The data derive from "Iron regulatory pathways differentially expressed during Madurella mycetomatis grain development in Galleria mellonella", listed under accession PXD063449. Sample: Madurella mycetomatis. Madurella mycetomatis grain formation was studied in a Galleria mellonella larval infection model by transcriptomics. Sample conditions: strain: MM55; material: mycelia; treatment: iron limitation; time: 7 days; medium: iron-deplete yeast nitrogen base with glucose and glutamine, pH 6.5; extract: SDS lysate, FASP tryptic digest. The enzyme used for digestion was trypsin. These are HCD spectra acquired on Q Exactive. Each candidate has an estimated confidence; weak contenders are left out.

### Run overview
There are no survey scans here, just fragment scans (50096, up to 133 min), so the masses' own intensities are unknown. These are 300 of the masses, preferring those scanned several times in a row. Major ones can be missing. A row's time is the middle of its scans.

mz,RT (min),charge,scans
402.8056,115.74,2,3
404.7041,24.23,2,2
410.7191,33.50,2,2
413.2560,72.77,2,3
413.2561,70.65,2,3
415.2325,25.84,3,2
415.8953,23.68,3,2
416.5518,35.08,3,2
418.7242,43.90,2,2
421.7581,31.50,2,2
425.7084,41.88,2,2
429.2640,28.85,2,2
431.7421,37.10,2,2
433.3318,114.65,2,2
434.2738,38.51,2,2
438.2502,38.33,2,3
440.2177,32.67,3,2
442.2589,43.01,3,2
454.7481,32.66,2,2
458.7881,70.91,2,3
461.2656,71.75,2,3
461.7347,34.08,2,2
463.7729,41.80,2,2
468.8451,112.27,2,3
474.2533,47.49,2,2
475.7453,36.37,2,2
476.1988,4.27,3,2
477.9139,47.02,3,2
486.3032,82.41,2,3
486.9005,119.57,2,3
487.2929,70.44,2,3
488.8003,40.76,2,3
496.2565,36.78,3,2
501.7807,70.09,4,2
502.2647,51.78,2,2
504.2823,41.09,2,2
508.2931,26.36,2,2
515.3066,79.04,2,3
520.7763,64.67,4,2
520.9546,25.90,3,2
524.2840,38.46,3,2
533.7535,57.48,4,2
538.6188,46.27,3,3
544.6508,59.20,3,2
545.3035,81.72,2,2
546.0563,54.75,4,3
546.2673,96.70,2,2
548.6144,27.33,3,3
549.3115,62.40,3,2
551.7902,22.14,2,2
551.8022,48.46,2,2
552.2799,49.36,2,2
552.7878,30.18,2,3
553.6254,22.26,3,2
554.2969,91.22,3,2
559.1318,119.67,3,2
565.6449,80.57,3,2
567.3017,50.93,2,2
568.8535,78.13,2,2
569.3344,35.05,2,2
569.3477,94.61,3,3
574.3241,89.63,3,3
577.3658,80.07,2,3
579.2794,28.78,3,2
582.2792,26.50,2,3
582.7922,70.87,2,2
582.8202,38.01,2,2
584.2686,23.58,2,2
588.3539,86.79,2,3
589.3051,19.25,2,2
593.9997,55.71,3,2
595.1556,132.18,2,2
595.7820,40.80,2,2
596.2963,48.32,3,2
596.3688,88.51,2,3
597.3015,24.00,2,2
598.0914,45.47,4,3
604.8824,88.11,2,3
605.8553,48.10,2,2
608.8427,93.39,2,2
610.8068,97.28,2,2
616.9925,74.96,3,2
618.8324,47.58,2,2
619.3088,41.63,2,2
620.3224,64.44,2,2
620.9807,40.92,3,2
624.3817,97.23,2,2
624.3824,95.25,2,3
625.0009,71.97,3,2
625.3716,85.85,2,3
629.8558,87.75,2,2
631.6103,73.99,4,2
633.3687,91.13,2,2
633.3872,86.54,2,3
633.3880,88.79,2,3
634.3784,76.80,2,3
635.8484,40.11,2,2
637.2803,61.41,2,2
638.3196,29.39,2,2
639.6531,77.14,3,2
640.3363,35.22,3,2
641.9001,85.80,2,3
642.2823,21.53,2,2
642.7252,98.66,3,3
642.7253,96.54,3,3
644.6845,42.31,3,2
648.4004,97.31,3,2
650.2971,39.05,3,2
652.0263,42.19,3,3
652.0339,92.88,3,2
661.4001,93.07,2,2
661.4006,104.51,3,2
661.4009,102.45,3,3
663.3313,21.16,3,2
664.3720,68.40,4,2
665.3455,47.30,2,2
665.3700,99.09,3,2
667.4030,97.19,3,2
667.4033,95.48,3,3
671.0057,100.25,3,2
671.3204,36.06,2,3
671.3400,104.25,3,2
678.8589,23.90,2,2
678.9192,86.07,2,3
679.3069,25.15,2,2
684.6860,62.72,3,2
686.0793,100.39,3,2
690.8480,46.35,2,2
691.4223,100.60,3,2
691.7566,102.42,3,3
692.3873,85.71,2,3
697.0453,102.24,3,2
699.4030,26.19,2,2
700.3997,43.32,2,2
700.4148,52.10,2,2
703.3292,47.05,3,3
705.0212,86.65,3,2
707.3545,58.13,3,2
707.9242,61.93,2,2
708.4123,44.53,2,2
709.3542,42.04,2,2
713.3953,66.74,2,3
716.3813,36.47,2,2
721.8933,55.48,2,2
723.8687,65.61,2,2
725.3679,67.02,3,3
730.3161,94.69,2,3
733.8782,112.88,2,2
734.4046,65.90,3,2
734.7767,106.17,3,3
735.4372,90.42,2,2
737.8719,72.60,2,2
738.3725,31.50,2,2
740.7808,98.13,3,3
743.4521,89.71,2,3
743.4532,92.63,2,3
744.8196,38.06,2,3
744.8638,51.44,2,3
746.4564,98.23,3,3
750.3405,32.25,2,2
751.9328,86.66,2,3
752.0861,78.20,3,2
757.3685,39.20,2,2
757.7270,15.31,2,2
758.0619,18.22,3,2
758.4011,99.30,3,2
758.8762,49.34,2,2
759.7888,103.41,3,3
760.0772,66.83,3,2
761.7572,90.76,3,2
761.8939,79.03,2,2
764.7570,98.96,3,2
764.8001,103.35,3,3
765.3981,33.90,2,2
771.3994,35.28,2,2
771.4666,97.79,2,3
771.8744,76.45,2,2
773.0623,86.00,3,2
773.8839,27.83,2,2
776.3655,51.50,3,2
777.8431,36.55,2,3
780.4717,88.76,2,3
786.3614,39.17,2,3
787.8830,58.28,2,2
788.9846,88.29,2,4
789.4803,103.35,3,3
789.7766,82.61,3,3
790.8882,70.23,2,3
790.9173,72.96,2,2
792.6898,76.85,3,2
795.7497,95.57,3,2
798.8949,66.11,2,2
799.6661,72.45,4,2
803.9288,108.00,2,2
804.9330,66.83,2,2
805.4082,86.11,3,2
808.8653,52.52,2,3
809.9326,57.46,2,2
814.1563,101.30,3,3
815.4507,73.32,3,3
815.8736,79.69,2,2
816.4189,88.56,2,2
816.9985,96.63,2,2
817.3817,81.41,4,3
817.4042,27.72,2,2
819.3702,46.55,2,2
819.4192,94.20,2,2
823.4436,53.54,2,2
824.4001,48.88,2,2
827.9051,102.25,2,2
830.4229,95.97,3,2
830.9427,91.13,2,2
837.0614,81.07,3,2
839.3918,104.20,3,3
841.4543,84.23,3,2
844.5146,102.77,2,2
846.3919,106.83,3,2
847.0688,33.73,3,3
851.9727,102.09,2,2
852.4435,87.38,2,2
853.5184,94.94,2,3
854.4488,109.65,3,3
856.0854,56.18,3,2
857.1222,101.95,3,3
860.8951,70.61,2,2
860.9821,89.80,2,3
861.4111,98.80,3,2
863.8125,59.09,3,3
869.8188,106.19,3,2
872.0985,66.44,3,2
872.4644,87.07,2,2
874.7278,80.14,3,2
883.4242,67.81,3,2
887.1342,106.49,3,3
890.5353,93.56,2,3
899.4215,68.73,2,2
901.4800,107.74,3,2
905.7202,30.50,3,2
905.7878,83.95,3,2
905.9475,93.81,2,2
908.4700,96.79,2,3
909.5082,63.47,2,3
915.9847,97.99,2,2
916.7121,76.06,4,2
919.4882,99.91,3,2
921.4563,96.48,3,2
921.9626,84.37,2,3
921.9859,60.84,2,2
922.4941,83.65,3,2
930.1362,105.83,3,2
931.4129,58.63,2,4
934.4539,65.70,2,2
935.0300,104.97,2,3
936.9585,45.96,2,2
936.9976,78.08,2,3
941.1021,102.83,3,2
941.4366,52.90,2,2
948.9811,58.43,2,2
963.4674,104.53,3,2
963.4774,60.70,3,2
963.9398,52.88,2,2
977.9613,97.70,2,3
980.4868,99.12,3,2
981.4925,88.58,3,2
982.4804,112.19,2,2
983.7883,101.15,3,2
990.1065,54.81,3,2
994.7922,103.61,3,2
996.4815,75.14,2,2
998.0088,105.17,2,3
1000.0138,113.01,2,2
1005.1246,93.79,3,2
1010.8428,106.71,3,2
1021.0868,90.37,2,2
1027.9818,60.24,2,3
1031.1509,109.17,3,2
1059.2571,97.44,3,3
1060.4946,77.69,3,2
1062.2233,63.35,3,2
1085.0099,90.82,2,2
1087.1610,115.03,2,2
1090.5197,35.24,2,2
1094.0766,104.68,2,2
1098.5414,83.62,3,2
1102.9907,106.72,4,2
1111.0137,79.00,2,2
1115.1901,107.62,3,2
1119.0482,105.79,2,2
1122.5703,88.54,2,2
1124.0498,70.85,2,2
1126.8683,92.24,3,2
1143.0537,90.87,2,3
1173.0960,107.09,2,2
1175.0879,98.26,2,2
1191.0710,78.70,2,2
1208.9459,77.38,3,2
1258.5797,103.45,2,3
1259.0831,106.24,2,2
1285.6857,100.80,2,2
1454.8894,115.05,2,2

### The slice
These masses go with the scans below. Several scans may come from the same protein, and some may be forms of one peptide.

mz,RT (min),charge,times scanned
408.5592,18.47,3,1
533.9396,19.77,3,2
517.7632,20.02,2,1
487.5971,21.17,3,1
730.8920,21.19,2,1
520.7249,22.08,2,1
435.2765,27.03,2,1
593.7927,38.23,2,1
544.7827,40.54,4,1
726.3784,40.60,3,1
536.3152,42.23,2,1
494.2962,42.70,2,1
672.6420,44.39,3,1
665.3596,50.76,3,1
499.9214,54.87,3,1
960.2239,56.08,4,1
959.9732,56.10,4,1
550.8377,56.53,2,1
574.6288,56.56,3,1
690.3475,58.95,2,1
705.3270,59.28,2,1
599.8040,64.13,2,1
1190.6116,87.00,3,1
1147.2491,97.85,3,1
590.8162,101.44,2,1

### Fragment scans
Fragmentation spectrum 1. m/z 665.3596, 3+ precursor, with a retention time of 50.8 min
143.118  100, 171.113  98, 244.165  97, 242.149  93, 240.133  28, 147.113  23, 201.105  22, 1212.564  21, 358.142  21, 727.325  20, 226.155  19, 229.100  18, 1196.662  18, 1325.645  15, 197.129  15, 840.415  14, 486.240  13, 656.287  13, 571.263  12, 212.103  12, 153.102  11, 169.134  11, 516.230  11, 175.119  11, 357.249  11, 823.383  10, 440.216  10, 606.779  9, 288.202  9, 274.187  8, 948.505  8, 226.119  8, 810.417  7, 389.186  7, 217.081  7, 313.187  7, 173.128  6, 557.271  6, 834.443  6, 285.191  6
Best match: GIAAPMEKPNIDTDAIIPK
Chance of being right: 90%
From: 3-isopropylmalate dehydratase (MMYC01_204862, A0A175W5R4)
Assignments:
- a2, 143.118
- y1, 147.113
- b2-H2O, 153.102
- b2, 171.113
- PM-CO internal, 201.105
- PN internal, 212.103
- DT internal, 217.081
- y2-H2O, 226.155
- PM internal, 229.100
- AAP internal, 240.133
- b3, 242.149
- y2, 244.165
- a4, 285.191
- b4, 313.187
- y3, 357.249
- PME internal, 358.142
- MEK internal, 389.186
- PNID internal, 440.216
- PMEK internal, 486.240
- PNIDTD internal, 656.287
- y11, 1196.662

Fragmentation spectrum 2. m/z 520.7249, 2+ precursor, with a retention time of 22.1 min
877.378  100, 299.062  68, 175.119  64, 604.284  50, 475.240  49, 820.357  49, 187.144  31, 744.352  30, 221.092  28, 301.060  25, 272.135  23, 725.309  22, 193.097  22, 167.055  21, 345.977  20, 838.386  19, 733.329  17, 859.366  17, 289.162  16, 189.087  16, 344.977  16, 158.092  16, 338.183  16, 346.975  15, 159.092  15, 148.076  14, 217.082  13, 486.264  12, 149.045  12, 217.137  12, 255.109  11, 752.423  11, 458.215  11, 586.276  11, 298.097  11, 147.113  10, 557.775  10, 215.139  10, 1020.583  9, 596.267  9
Best match: YGSEEWNR
Chance of being right: 99%
From: 3-isopropylmalate dehydratase (MMYC01_204862, A0A175W5R4)
Assignments:
- y1-NH3, 158.092
- immonium W, 159.092
- y1, 175.119
- SE-CO internal, 189.087
- a2, 193.097
- SE internal, 217.082
- b2, 221.092
- y2-NH3, 272.135
- y2, 289.162
- y3-NH3, 458.215
- y3, 475.240
- y4-H2O, 586.276
- y4, 604.284
- y5, 733.329
- y6, 820.357
- y7-H2O, 859.366
- y7, 877.378

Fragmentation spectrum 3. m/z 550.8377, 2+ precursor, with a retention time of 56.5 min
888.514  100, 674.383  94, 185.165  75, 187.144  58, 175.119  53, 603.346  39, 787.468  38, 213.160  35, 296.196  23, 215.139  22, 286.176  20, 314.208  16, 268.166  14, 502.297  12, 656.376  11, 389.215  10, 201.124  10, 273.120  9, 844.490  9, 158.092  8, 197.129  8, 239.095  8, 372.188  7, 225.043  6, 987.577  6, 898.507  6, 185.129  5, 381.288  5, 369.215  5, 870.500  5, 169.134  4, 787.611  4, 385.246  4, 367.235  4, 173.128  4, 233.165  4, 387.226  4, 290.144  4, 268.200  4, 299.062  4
Best match: LVTIATLVDR
Chance of being right: 99%
From: 40S ribosomal protein S25 (MMYC01_202287, A0A175W811)
Assignments:
- y1-NH3, 158.092
- VT-CO internal, 173.128
- y1, 175.119
- IA internal, 185.129
- a2, 185.165
- TI-CO internal, 187.144
- TI-H2O internal, 197.129
- VT internal, 201.124
- b2, 213.160
- TI internal, 215.139
- TIA-H2O internal, 268.166
- y2-NH3, 273.120
- TIA internal, 286.176
- y2, 290.144
- b3-H2O, 296.196
- b3, 314.208
- y3-NH3, 372.188
- VTIA internal, 385.246
- TIAT internal, 387.226
- y3, 389.215
- y4, 502.297
- y5, 603.346
- y6-H2O, 656.376
- y6, 674.383
- y7, 787.468
- y8-H2O, 870.500
- y8, 888.514
- y9, 987.577

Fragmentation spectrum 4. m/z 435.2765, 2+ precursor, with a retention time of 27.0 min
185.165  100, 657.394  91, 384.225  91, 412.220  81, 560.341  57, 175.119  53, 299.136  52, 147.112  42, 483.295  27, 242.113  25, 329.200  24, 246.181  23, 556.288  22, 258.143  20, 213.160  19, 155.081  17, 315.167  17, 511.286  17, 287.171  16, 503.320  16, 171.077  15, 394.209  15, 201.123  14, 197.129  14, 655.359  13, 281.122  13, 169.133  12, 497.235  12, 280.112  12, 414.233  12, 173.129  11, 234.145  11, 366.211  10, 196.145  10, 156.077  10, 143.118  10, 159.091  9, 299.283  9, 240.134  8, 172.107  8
Best match: IVPGSGLVK
Chance of being right: 99%
From: 3-isopropylmalate dehydratase (MMYC01_204862, A0A175W5R4)
Assignments:
- y1, 147.112
- a2, 185.165
- b2, 213.160
- SGL-H2O internal, 240.134
- PGS internal, 242.113
- y2, 246.181
- SGL internal, 258.143
- PGSG internal, 299.136
- GSGL internal, 315.167
- y7++, 329.200
- PGSGL internal, 412.220
- a6, 483.295
- y5, 503.320
- b6, 511.286
- y6, 560.341
- y7, 657.394

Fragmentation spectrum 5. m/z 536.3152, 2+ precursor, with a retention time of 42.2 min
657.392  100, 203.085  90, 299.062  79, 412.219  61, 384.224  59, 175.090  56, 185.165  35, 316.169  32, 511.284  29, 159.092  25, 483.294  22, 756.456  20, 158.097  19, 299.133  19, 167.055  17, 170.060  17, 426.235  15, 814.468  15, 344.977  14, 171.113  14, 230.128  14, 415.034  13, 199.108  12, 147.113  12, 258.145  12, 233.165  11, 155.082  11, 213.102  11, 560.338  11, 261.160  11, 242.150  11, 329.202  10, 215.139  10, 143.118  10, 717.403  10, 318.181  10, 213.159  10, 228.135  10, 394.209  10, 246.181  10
Compared with scan 4, this peptide measures about 202.08 Da heavier. Shared peaks include scan 4's y1, y2, y6, y7 and y7++.
Best match: AMIVPGSGLVK
Chance of being right: 99%
From: 3-isopropylmalate dehydratase (MMYC01_204862, A0A175W5R4)
Assignments:
- y1, 147.113
- a2, 175.090
- b2, 203.085
- y2, 246.181
- SGL internal, 258.145
- PGSG internal, 299.133
- b3, 316.169
- y7++, 329.202
- PGSGL internal, 412.219
- PGSGLV internal, 511.284
- y6, 560.338
- y7, 657.392
- y8, 756.456

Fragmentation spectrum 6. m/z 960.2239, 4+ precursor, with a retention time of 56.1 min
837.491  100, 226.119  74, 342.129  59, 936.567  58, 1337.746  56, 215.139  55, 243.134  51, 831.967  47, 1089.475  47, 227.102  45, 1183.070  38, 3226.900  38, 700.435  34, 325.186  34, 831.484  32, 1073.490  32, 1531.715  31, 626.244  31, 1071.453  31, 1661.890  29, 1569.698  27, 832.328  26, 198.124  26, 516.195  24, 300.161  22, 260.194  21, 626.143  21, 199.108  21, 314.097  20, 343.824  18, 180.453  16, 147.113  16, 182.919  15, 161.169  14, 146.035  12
Best match: IEEDDTEKELLTDQPEDSSPQVNTSVVHAGAAGLLK at M+2
Chance of being right: 80%
From: 3-isopropylmalate dehydratase (MMYC01_204862, A0A175W5R4), if the peptide is right
Assignments:
- y1, 147.113
- QP-CO internal, 198.124
- PE-CO internal, 199.108
- a2, 215.139
- QP internal, 226.119
- PE internal, 227.102
- b2, 243.134
- y2, 260.194
- PQV internal, 325.186
- PED internal, 342.129
- PEDSS internal, 516.195
- y8, 700.435
- y17++, 831.484
- b7, 832.328
- y9, 837.491
- y10, 936.567
- b9-H2O, 1071.453
- b9, 1089.475
- y14, 1337.746
- b13, 1531.715

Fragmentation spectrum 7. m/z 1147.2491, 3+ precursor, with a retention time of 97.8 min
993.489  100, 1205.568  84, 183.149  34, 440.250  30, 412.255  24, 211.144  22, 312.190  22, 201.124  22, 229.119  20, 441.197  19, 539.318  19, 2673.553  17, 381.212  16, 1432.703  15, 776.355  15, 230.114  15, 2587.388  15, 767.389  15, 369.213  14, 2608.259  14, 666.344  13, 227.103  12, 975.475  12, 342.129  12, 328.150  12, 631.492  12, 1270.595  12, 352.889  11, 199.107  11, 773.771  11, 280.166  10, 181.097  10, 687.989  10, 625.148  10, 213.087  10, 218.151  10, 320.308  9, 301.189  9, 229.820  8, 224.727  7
Best match: DIVPTVTWGTSPEDVVPITGAVPDPETFATEAK
Chance of being right: 60%
From: 3-isopropylmalate dehydratase (MMYC01_204862, A0A175W5R4), if the peptide is right
Assignments:
- a2, 201.124
- y2, 218.151
- b2, 229.119
- TGA internal, 230.114
- PIT internal, 312.190
- PET internal, 328.150
- PED internal, 342.129
- PITG internal, 369.213
- PITGA internal, 440.250
- PEDV internal, 441.197
- PITGAV internal, 539.318
- y6, 666.344
- y7, 767.389
- y9-H2O, 975.475
- y9, 993.489
- y11, 1205.568
- y14, 1432.703

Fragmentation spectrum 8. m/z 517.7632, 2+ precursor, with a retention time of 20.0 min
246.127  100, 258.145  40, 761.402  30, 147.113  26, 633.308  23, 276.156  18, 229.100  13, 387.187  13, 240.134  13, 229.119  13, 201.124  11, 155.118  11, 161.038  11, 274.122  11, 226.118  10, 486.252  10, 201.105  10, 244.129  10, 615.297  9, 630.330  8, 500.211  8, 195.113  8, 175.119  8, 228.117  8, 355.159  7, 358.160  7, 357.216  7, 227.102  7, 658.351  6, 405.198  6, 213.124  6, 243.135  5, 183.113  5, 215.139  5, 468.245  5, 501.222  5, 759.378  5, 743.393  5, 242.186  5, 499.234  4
Best match: C[Carbamidomethyl]LKDLEEK
Chance of being right: 99%
From: 40S ribosomal protein S25 (MMYC01_202287, A0A175W811)
Assignments:
- y1, 147.113
- DL-CO internal, 201.124
- LE-CO internal, 215.139
- DL internal, 229.119
- LK internal, 242.186
- LE internal, 243.135
- KD internal, 244.129
- a2, 246.127
- y2-H2O, 258.145
- b2, 274.122
- y2, 276.156
- LKD internal, 357.216
- DLE internal, 358.160
- y3-H2O, 387.187
- y3, 405.198
- b4-H2O, 499.234
- b4-NH3, 500.211
- y5-H2O, 615.297
- b5, 630.330
- y5, 633.308
- y6-H2O, 743.393
- b6, 759.378
- y6, 761.402

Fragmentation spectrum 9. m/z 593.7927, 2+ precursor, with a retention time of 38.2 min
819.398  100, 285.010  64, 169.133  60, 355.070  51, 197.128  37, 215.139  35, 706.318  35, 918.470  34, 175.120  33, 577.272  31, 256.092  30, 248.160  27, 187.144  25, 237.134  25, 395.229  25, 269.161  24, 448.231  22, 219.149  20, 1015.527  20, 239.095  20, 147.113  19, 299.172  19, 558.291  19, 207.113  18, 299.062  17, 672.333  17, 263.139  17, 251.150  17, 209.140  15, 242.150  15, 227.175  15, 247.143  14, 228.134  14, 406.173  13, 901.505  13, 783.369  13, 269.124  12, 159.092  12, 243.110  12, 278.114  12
Best match: GNPVLEESWR
Chance of being right: 90%
From: Proline utilization trans-activator (MMYC01_202442, A0A175WA60)
Assignments:
- immonium W, 159.092
- y1, 175.120
- b3, 269.124
- y3, 448.231
- y4, 577.272
- y5, 706.318
- y6, 819.398
- y7, 918.470
- y8, 1015.527

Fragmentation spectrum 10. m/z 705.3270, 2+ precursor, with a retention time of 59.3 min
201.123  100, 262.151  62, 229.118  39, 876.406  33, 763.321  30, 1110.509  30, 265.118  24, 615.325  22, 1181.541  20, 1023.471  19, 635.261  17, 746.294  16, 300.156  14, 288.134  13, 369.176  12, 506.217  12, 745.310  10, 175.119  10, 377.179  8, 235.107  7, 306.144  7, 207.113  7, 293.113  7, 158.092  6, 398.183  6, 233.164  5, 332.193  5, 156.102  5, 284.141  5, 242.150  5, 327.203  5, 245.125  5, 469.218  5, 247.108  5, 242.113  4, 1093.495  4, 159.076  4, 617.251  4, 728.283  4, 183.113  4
Best match: DIASFIQEEDSR
Chance of being right: 90%
From: 3-isopropylmalate dehydratase (MMYC01_204862, A0A175W5R4)
Assignments:
- y1-NH3, 158.092
- AS internal, 159.076
- y1, 175.119
- a2, 201.123
- SF-CO internal, 207.113
- b2, 229.118
- SF internal, 235.107
- IQ internal, 242.150
- y2-NH3, 245.125
- y2, 262.151
- ASF-H2O internal, 288.134
- b3, 300.156
- ASF internal, 306.144
- b4-H2O, 369.176
- y3, 377.179
- y4, 506.217
- y5-H2O, 617.251
- y5, 635.261
- y6-H2O, 745.310
- y6-NH3, 746.294
- y6, 763.321
- y7, 876.406
- y8, 1023.471
- y9-NH3, 1093.495
- y9, 1110.509
- y10, 1181.541

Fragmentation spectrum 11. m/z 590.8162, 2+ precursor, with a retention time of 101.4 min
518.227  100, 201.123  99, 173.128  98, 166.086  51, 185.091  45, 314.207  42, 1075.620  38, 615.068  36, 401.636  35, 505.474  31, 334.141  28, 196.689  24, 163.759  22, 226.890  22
Best match: SIIAPSFADIF
Chance of being right: 60%
From: 3-isopropylmalate dehydratase (MMYC01_204862, A0A175W5R4), if the peptide is right
Assignments:
- y1, 166.086
- a2, 173.128
- PS internal, 185.091
- b2, 201.123
- b3, 314.207
- FAD internal, 334.141
- PSFAD internal, 518.227

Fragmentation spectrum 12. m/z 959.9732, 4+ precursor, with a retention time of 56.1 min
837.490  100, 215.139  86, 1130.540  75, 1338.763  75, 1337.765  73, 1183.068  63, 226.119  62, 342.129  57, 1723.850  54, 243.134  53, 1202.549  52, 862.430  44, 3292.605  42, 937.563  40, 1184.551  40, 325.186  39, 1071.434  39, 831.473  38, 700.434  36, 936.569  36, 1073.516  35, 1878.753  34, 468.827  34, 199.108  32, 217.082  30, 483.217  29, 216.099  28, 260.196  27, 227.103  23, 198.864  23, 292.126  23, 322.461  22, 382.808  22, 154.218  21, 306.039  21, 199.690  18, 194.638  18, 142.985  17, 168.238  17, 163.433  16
Best match: IEEDDTEKELLTDQPEDSSPQVNTSVVHAGAAGLLK at M+1
Chance of being right: 60%
From: 3-isopropylmalate dehydratase (MMYC01_204862, A0A175W5R4), if the peptide is right
Assignments:
- a2, 215.139
- b2, 243.134
- y2, 260.196
- PQV internal, 325.186
- PED internal, 342.129
- y8, 700.434
- y17++, 831.473
- y9, 837.490
- y10, 936.569
- b9-H2O, 1071.434
- b10-H2O, 1184.551
- b10, 1202.549
- y14, 1337.765
- y14 iso1, 1338.763
- y33-H2O++, 1723.850

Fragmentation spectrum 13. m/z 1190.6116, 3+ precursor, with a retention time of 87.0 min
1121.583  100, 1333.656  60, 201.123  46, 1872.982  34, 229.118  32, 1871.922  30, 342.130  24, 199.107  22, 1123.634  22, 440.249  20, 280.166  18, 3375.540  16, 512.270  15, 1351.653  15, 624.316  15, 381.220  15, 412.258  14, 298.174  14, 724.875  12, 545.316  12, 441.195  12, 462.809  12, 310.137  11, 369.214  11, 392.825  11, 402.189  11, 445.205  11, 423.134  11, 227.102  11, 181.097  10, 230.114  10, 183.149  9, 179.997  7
Best match: DIVPTVTWGTSPEDVVPITGAVPDPETFATEAKK at M+2
Chance of being right: 60%
From: 3-isopropylmalate dehydratase (MMYC01_204862, A0A175W5R4), if the peptide is right
Assignments:
- a2, 201.123
- b2, 229.118
- TGA internal, 230.114
- VPT-H2O internal, 280.166
- VPT internal, 298.174
- PED internal, 342.130
- PITG internal, 369.214
- PITGA internal, 440.249
- PEDV internal, 441.195
- y10, 1121.583
- y12, 1333.656

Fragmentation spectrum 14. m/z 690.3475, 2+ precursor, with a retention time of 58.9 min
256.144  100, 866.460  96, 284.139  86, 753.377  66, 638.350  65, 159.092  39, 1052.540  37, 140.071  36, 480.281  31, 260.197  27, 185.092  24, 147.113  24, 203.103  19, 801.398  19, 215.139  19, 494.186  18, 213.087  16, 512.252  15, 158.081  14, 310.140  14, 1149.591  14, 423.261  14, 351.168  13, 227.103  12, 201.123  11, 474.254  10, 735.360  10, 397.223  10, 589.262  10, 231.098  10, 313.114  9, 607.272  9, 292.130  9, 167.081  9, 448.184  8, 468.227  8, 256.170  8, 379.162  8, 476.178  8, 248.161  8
Best match: ETPWLDGTGYLK
Chance of being right: 99%
From: 3-isopropylmalate dehydratase (MMYC01_204862, A0A175W5R4)
Assignments:
- y1, 147.113
- immonium W, 159.092
- a2, 203.103
- b2-H2O, 213.087
- b2, 231.098
- PW-CO internal, 256.144
- y2, 260.197
- PW internal, 284.139
- b3-H2O, 310.140
- GTGY internal, 379.162
- PWL internal, 397.223
- y3, 423.261
- y4, 480.281
- PWLD internal, 512.252
- y6, 638.350
- y7-H2O, 735.360
- y7, 753.377
- y8, 866.460
- y9, 1052.540
- y10, 1149.591

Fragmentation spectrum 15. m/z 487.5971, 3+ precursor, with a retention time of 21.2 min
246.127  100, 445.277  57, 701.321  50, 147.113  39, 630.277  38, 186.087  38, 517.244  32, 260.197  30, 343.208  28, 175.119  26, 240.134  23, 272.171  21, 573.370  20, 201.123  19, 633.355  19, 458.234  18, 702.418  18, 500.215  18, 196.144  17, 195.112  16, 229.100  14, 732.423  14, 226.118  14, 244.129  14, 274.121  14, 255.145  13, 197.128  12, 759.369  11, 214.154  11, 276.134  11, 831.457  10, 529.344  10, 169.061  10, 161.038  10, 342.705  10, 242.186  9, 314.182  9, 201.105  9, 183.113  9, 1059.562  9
Against scan 8, this peptide measures about 426.26 Da heavier. The peaks in common include that scan's b2, b6 and y1. Moved by the same mass: scan 8's y2 to 702.418 (y6 here), y3 to 831.457 (y7 here), y5 to 1059.562 (y9 here).
Best match: C[Carbamidomethyl]LKDLEEKGQIK
Chance of being right: 99%
From: 40S ribosomal protein S25 (MMYC01_202287, A0A175W811)
Assignments:
- y1, 147.113
- GQ internal, 186.087
- y2-H2O, 242.186
- KD internal, 244.129
- a2, 246.127
- y2, 260.197
- b2, 274.121
- KGQ internal, 314.182
- y6-H2O++, 342.705
- y4, 445.277
- b4-NH3, 500.215
- b4, 517.244
- y5, 573.370
- y6, 702.418
- b6, 759.369
- y7, 831.457
- y9, 1059.562

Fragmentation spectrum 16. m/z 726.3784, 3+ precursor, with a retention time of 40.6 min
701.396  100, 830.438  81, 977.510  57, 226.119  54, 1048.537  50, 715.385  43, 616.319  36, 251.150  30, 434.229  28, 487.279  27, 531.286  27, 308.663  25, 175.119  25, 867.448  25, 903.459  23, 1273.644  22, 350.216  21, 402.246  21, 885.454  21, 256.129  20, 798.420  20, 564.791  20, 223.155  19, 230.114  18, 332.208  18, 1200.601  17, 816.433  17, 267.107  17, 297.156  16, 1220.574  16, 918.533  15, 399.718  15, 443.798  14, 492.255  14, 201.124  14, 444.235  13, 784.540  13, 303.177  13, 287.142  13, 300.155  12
Best match: HLVHEVTSPQAFEGLEVAGR at M+1
Chance of being right: 99%
From: 3-isopropylmalate dehydratase (MMYC01_204862, A0A175W5R4)
Assignments:
- y1, 175.119
- VT internal, 201.124
- a2, 223.155
- PQ internal, 226.119
- b2, 251.150
- HE internal, 267.107
- PQA internal, 297.156
- EGL internal, 300.155
- y3, 303.177
- b5++, 308.663
- b3-H2O, 332.208
- b3, 350.216
- b7-H2O++, 399.718
- y4, 402.246
- b4, 487.279
- y5, 531.286
- b10++, 564.791
- b5, 616.319
- y7, 701.396
- b6, 715.385
- b7-H2O, 798.420
- b7, 816.433
- y8, 830.438
- b8-H2O, 885.454
- b8, 903.459
- y9, 977.510
- y10, 1048.537
- y12, 1273.644

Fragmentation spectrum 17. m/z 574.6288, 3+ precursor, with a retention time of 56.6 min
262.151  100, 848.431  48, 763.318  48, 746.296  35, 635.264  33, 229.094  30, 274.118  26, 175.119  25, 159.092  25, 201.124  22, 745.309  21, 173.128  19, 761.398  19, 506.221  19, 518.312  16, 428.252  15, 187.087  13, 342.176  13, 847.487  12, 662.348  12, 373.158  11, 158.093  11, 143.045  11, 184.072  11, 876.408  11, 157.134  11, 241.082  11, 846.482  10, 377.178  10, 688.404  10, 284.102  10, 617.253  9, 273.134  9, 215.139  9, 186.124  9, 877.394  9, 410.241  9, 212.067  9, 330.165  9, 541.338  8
Against scan 10, the neutral mass is about 312.23 Da heavier. Shared peaks include scan 10's y1, y2, y3, y4, y5, y6 and y7. Shifted by that mass: that scan's b2 to 541.338 (b5 here).
Best match: ALKDIASFIQEEDSR
Chance of being right: 99%
From: 3-isopropylmalate dehydratase (MMYC01_204862, A0A175W5R4)
Assignments:
- a2, 157.134
- y1-NH3, 158.093
- y1, 175.119
- y2, 262.151
- y6-H2O++, 373.158
- y3, 377.178
- b4-H2O, 410.241
- b4, 428.252
- y4, 506.221
- b5, 541.338
- y5-H2O, 617.253
- y5, 635.264
- y6-H2O, 745.309
- y6-NH3, 746.296
- y6, 763.318
- b8, 846.482
- y7, 876.408

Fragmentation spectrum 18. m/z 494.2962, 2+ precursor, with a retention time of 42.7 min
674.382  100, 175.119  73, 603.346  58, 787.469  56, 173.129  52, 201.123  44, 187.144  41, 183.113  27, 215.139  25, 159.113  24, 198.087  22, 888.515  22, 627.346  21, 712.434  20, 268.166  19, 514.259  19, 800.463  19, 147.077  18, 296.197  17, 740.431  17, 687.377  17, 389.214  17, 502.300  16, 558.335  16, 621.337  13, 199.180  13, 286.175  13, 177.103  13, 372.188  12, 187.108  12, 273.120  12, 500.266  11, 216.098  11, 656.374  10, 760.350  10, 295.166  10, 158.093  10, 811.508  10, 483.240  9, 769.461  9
Compared with scan 3, the neutral mass is about 113.08 Da lighter. Recurring here: that scan's y1, y3, y4, y5, y6, y7 and y8. Moved by the same mass: that scan's b3 to 201.123 (b2 here).
Best match: VTIATLVDR
Chance of being right: 99%
From: 40S ribosomal protein S25 (MMYC01_202287, A0A175W811)
Assignments:
- y1-NH3, 158.093
- a2, 173.129
- y1, 175.119
- b2-H2O, 183.113
- TI-CO internal, 187.144
- b2, 201.123
- TI internal, 215.139
- TIA-H2O internal, 268.166
- y2-NH3, 273.120
- TIA internal, 286.175
- b3-H2O, 296.197
- y3-NH3, 372.188
- y3, 389.214
- y4, 502.300
- y5, 603.346
- y6-H2O, 656.374
- y6, 674.382
- y7-H2O, 769.461
- y7, 787.469
- y8, 888.515

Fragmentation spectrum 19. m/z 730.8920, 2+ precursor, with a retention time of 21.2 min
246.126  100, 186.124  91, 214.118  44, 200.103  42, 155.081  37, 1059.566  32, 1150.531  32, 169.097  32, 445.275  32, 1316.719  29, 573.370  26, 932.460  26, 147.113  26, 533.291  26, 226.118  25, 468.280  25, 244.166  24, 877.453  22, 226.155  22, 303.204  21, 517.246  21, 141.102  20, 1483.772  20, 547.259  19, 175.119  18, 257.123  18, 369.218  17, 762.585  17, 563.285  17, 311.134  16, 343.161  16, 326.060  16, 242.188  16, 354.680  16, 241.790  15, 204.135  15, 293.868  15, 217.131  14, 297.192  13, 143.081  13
Same neutral mass as scan 15, in a different charge state and at about the same time. The peaks in common include scan 15's b4, y1, y4, y5 and y9.
Best match: C[Carbamidomethyl]LKDLEEKGQIK
Chance of being right: 90%
From: 40S ribosomal protein S25 (MMYC01_202287, A0A175W811)
Assignments:
- y1, 147.113
- y2-H2O, 242.188
- a2, 246.126
- y4, 445.275
- b4, 517.246
- y5, 573.370
- y9, 1059.566

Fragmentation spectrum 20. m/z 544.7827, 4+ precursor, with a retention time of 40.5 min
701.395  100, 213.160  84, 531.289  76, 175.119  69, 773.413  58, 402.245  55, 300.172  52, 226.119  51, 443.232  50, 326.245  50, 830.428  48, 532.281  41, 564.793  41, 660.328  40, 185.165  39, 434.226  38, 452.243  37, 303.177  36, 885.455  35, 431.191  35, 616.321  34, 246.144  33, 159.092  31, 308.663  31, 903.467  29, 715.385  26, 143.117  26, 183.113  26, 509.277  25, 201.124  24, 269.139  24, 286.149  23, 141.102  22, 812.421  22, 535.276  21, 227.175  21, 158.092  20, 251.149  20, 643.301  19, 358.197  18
Best match: HLVHEVTSPQAFEGLEVAGR
Chance of being right: 99%
From: 3-isopropylmalate dehydratase (MMYC01_204862, A0A175W5R4)
Assignments:
- y1-NH3, 158.092
- y1, 175.119
- VT-H2O internal, 183.113
- LV-CO internal, 185.165
- VT internal, 201.124
- LV internal, 213.160
- PQ internal, 226.119
- b2, 251.149
- y3-NH3, 286.149
- y3, 303.177
- b5++, 308.663
- b6++, 358.197
- y4, 402.245
- b8-H2O++, 443.232
- b8++, 452.243
- y5, 531.289
- b10++, 564.793
- b5, 616.321
- y7, 701.395
- b6, 715.385
- y8-H2O, 812.421
- y8, 830.428
- b8-H2O, 885.455
- b8, 903.467

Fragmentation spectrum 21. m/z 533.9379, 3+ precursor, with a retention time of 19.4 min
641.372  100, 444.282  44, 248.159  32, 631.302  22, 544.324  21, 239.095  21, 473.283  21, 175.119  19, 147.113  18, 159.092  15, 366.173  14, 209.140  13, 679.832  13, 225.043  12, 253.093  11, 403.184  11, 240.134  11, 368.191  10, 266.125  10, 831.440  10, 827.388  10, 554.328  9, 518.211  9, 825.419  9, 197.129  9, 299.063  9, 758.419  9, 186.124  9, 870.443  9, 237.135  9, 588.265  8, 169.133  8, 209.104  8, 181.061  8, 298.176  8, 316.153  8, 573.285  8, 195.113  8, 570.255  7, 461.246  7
Best match: IDHAGHVNDPAAQVR
Chance of being right: 99%
From: Alkaline phosphatase (MMYC01_207085, A0A175VW74)
Assignments:
- y1, 175.119
- PAA internal, 240.134
- HAG internal, 266.125
- b6++, 316.153
- b3, 366.173
- PAAQ internal, 368.191
- HAGH internal, 403.184
- y4, 473.283
- y5, 544.324
- y11-H2O++, 573.285
- b6, 631.302
- y6, 641.372
- b8-NH3, 827.388
- y8, 870.443

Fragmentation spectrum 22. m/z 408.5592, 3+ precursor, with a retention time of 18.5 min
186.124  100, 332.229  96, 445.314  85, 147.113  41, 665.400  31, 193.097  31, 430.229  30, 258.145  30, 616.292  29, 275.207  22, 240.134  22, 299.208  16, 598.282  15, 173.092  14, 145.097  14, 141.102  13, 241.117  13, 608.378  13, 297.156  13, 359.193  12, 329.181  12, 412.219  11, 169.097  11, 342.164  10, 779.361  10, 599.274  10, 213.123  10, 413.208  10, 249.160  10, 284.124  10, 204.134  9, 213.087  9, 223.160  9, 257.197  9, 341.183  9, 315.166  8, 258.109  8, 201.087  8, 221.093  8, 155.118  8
Best match: no reliable match

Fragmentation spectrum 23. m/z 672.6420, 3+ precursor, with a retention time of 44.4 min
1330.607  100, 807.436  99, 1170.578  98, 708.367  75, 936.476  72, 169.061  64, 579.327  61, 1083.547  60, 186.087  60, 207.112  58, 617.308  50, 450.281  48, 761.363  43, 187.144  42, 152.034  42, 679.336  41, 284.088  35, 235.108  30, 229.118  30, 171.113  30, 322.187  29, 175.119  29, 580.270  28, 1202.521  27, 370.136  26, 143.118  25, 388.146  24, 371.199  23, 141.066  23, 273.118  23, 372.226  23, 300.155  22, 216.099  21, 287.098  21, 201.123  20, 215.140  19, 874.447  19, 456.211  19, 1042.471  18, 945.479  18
Best match: GQDGNTLC[Carbamidomethyl]SFEVEEFRK
Chance of being right: 99%
From: 3-isopropylmalate dehydratase (MMYC01_204862, A0A175W5R4)
Assignments:
- b2-NH3, 169.061
- b2, 186.087
- TL-CO internal, 187.144
- EV-CO internal, 201.123
- SF-CO internal, 207.112
- TL internal, 215.140
- NT internal, 216.099
- EV internal, 229.118
- SF internal, 235.108
- a3, 273.118
- b3-NH3, 284.088
- DGN internal, 287.098
- DGNT internal, 388.146
- y3, 450.281
- y4, 579.327
- y5, 708.367
- y6, 807.436
- y7, 936.476
- y8, 1083.547
- y9, 1170.578
- y10, 1330.607

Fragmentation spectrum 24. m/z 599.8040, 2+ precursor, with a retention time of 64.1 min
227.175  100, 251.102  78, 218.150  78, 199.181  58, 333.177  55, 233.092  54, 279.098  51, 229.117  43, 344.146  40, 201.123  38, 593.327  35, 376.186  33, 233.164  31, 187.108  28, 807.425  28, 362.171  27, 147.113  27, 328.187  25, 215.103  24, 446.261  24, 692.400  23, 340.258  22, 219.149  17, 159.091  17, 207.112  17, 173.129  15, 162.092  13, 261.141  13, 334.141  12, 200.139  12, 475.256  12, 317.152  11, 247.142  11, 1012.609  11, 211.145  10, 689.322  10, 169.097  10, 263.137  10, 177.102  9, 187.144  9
Best match: YDIDVFIDAK
Chance of being right: 99%
From: 3-isopropylmalate dehydratase (MMYC01_204862, A0A175W5R4)
Assignments:
- y1, 147.113
- y2-H2O, 200.139
- y2-NH3, 201.123
- y2, 218.150
- a2, 251.102
- b2, 279.098
- IDV internal, 328.187
- y3, 333.177
- DID internal, 344.146
- DVF internal, 362.171
- FID internal, 376.186
- y4, 446.261
- IDVF internal, 475.256
- y5, 593.327
- y6, 692.400
- y7, 807.425

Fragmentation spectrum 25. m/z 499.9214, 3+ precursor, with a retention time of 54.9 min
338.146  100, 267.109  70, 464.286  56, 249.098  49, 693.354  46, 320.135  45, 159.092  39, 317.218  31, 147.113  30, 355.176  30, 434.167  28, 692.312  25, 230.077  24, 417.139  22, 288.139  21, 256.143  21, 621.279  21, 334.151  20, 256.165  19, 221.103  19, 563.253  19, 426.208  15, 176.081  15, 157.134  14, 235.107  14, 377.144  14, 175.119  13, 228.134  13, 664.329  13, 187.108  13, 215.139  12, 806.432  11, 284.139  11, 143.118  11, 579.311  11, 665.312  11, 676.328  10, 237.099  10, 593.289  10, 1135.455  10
Best match: EHAPWALNDFGIK
Chance of being right: 99%
From: 3-isopropylmalate dehydratase (MMYC01_204862, A0A175W5R4)
Assignments:
- y1, 147.113
- immonium W, 159.092
- LN internal, 228.134
- ND internal, 230.077
- b2-H2O, 249.098
- PW-CO internal, 256.143
- b2, 267.109
- PW internal, 284.139
- y3, 317.218
- b3-H2O, 320.135
- b3, 338.146
- APW internal, 355.176
- NDF internal, 377.144
- NDFG internal, 434.167
- y4, 464.286
- y5, 579.311
- b5, 621.279
- b12++, 676.328
- b6, 692.312
- y6, 693.354
- y7, 806.432

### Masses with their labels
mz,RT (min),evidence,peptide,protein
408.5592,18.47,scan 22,unassigned,-
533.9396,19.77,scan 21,IDHAGHVNDPAAQVR,Alkaline phosphatase (A0A175VW74)
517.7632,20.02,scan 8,C[Carbamidomethyl]LKDLEEK,40S ribosomal protein S25 (A0A175W811)
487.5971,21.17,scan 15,C[Carbamidomethyl]LKDLEEKGQIK,40S ribosomal protein S25 (A0A175W811)
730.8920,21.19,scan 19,C[Carbamidomethyl]LKDLEEKGQIK,40S ribosomal protein S25 (A0A175W811)
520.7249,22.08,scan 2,YGSEEWNR,3-isopropylmalate dehydratase (A0A175W5R4)
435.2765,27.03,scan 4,IVPGSGLVK,3-isopropylmalate dehydratase (A0A175W5R4)
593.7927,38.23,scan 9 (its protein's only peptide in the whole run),GNPVLEESWR,Proline utilization trans-activator (A0A175WA60) (rests on one peptide)
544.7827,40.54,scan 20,HLVHEVTSPQAFEGLEVAGR,3-isopropylmalate dehydratase (A0A175W5R4)
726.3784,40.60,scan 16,HLVHEVTSPQAFEGLEVAGR at M+1,3-isopropylmalate dehydratase (A0A175W5R4)
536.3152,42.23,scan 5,AMIVPGSGLVK,3-isopropylmalate dehydratase (A0A175W5R4)
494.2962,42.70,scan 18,VTIATLVDR,40S ribosomal protein S25 (A0A175W811)
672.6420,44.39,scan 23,GQDGNTLC[Carbamidomethyl]SFEVEEFRK,3-isopropylmalate dehydratase (A0A175W5R4)
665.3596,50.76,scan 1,GIAAPMEKPNIDTDAIIPK,3-isopropylmalate dehydratase (A0A175W5R4)
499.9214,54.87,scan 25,EHAPWALNDFGIK,3-isopropylmalate dehydratase (A0A175W5R4)
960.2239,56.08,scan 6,IEEDDTEKELLTDQPEDSSPQVNTSVVHAGAAGLLK at M+2 (uncertain),"3-isopropylmalate dehydratase (A0A175W5R4), if the peptide is right"
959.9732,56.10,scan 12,IEEDDTEKELLTDQPEDSSPQVNTSVVHAGAAGLLK at M+1 (uncertain),"3-isopropylmalate dehydratase (A0A175W5R4), if the peptide is right"
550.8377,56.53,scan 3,LVTIATLVDR,40S ribosomal protein S25 (A0A175W811)
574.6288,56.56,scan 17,ALKDIASFIQEEDSR,3-isopropylmalate dehydratase (A0A175W5R4)
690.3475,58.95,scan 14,ETPWLDGTGYLK,3-isopropylmalate dehydratase (A0A175W5R4)
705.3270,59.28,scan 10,DIASFIQEEDSR,3-isopropylmalate dehydratase (A0A175W5R4)
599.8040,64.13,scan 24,YDIDVFIDAK,3-isopropylmalate dehydratase (A0A175W5R4)
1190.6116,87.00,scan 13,DIVPTVTWGTSPEDVVPITGAVPDPETFATEAKK at M+2 (uncertain),"3-isopropylmalate dehydratase (A0A175W5R4), if the peptide is right"
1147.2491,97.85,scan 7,DIVPTVTWGTSPEDVVPITGAVPDPETFATEAK (uncertain),"3-isopropylmalate dehydratase (A0A175W5R4), if the peptide is right"
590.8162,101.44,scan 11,SIIAPSFADIF (uncertain),"3-isopropylmalate dehydratase (A0A175W5R4), if the peptide is right"

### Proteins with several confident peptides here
- Scans 1, 2, 4, 5, 10, 14, 16, 17, 20, 23, 24 and 25: 11 peptides of 3-isopropylmalate dehydratase (MMYC01_204862, A0A175W5R4). These scans cover residues 36-55, 78-92, 264-271, 287-296, 388-398, 549-567, 625-637, 692-708 and 738-749 of its 779 residues. Scans 6, 7, 11, 12 and 13 may belong here too.
- Scans 3, 8, 15, 18 and 19: 4 peptides of 40S ribosomal protein S25 (MMYC01_202287, A0A175W811). These scans cover residues 47-56 and 67-78 of its 97 residues.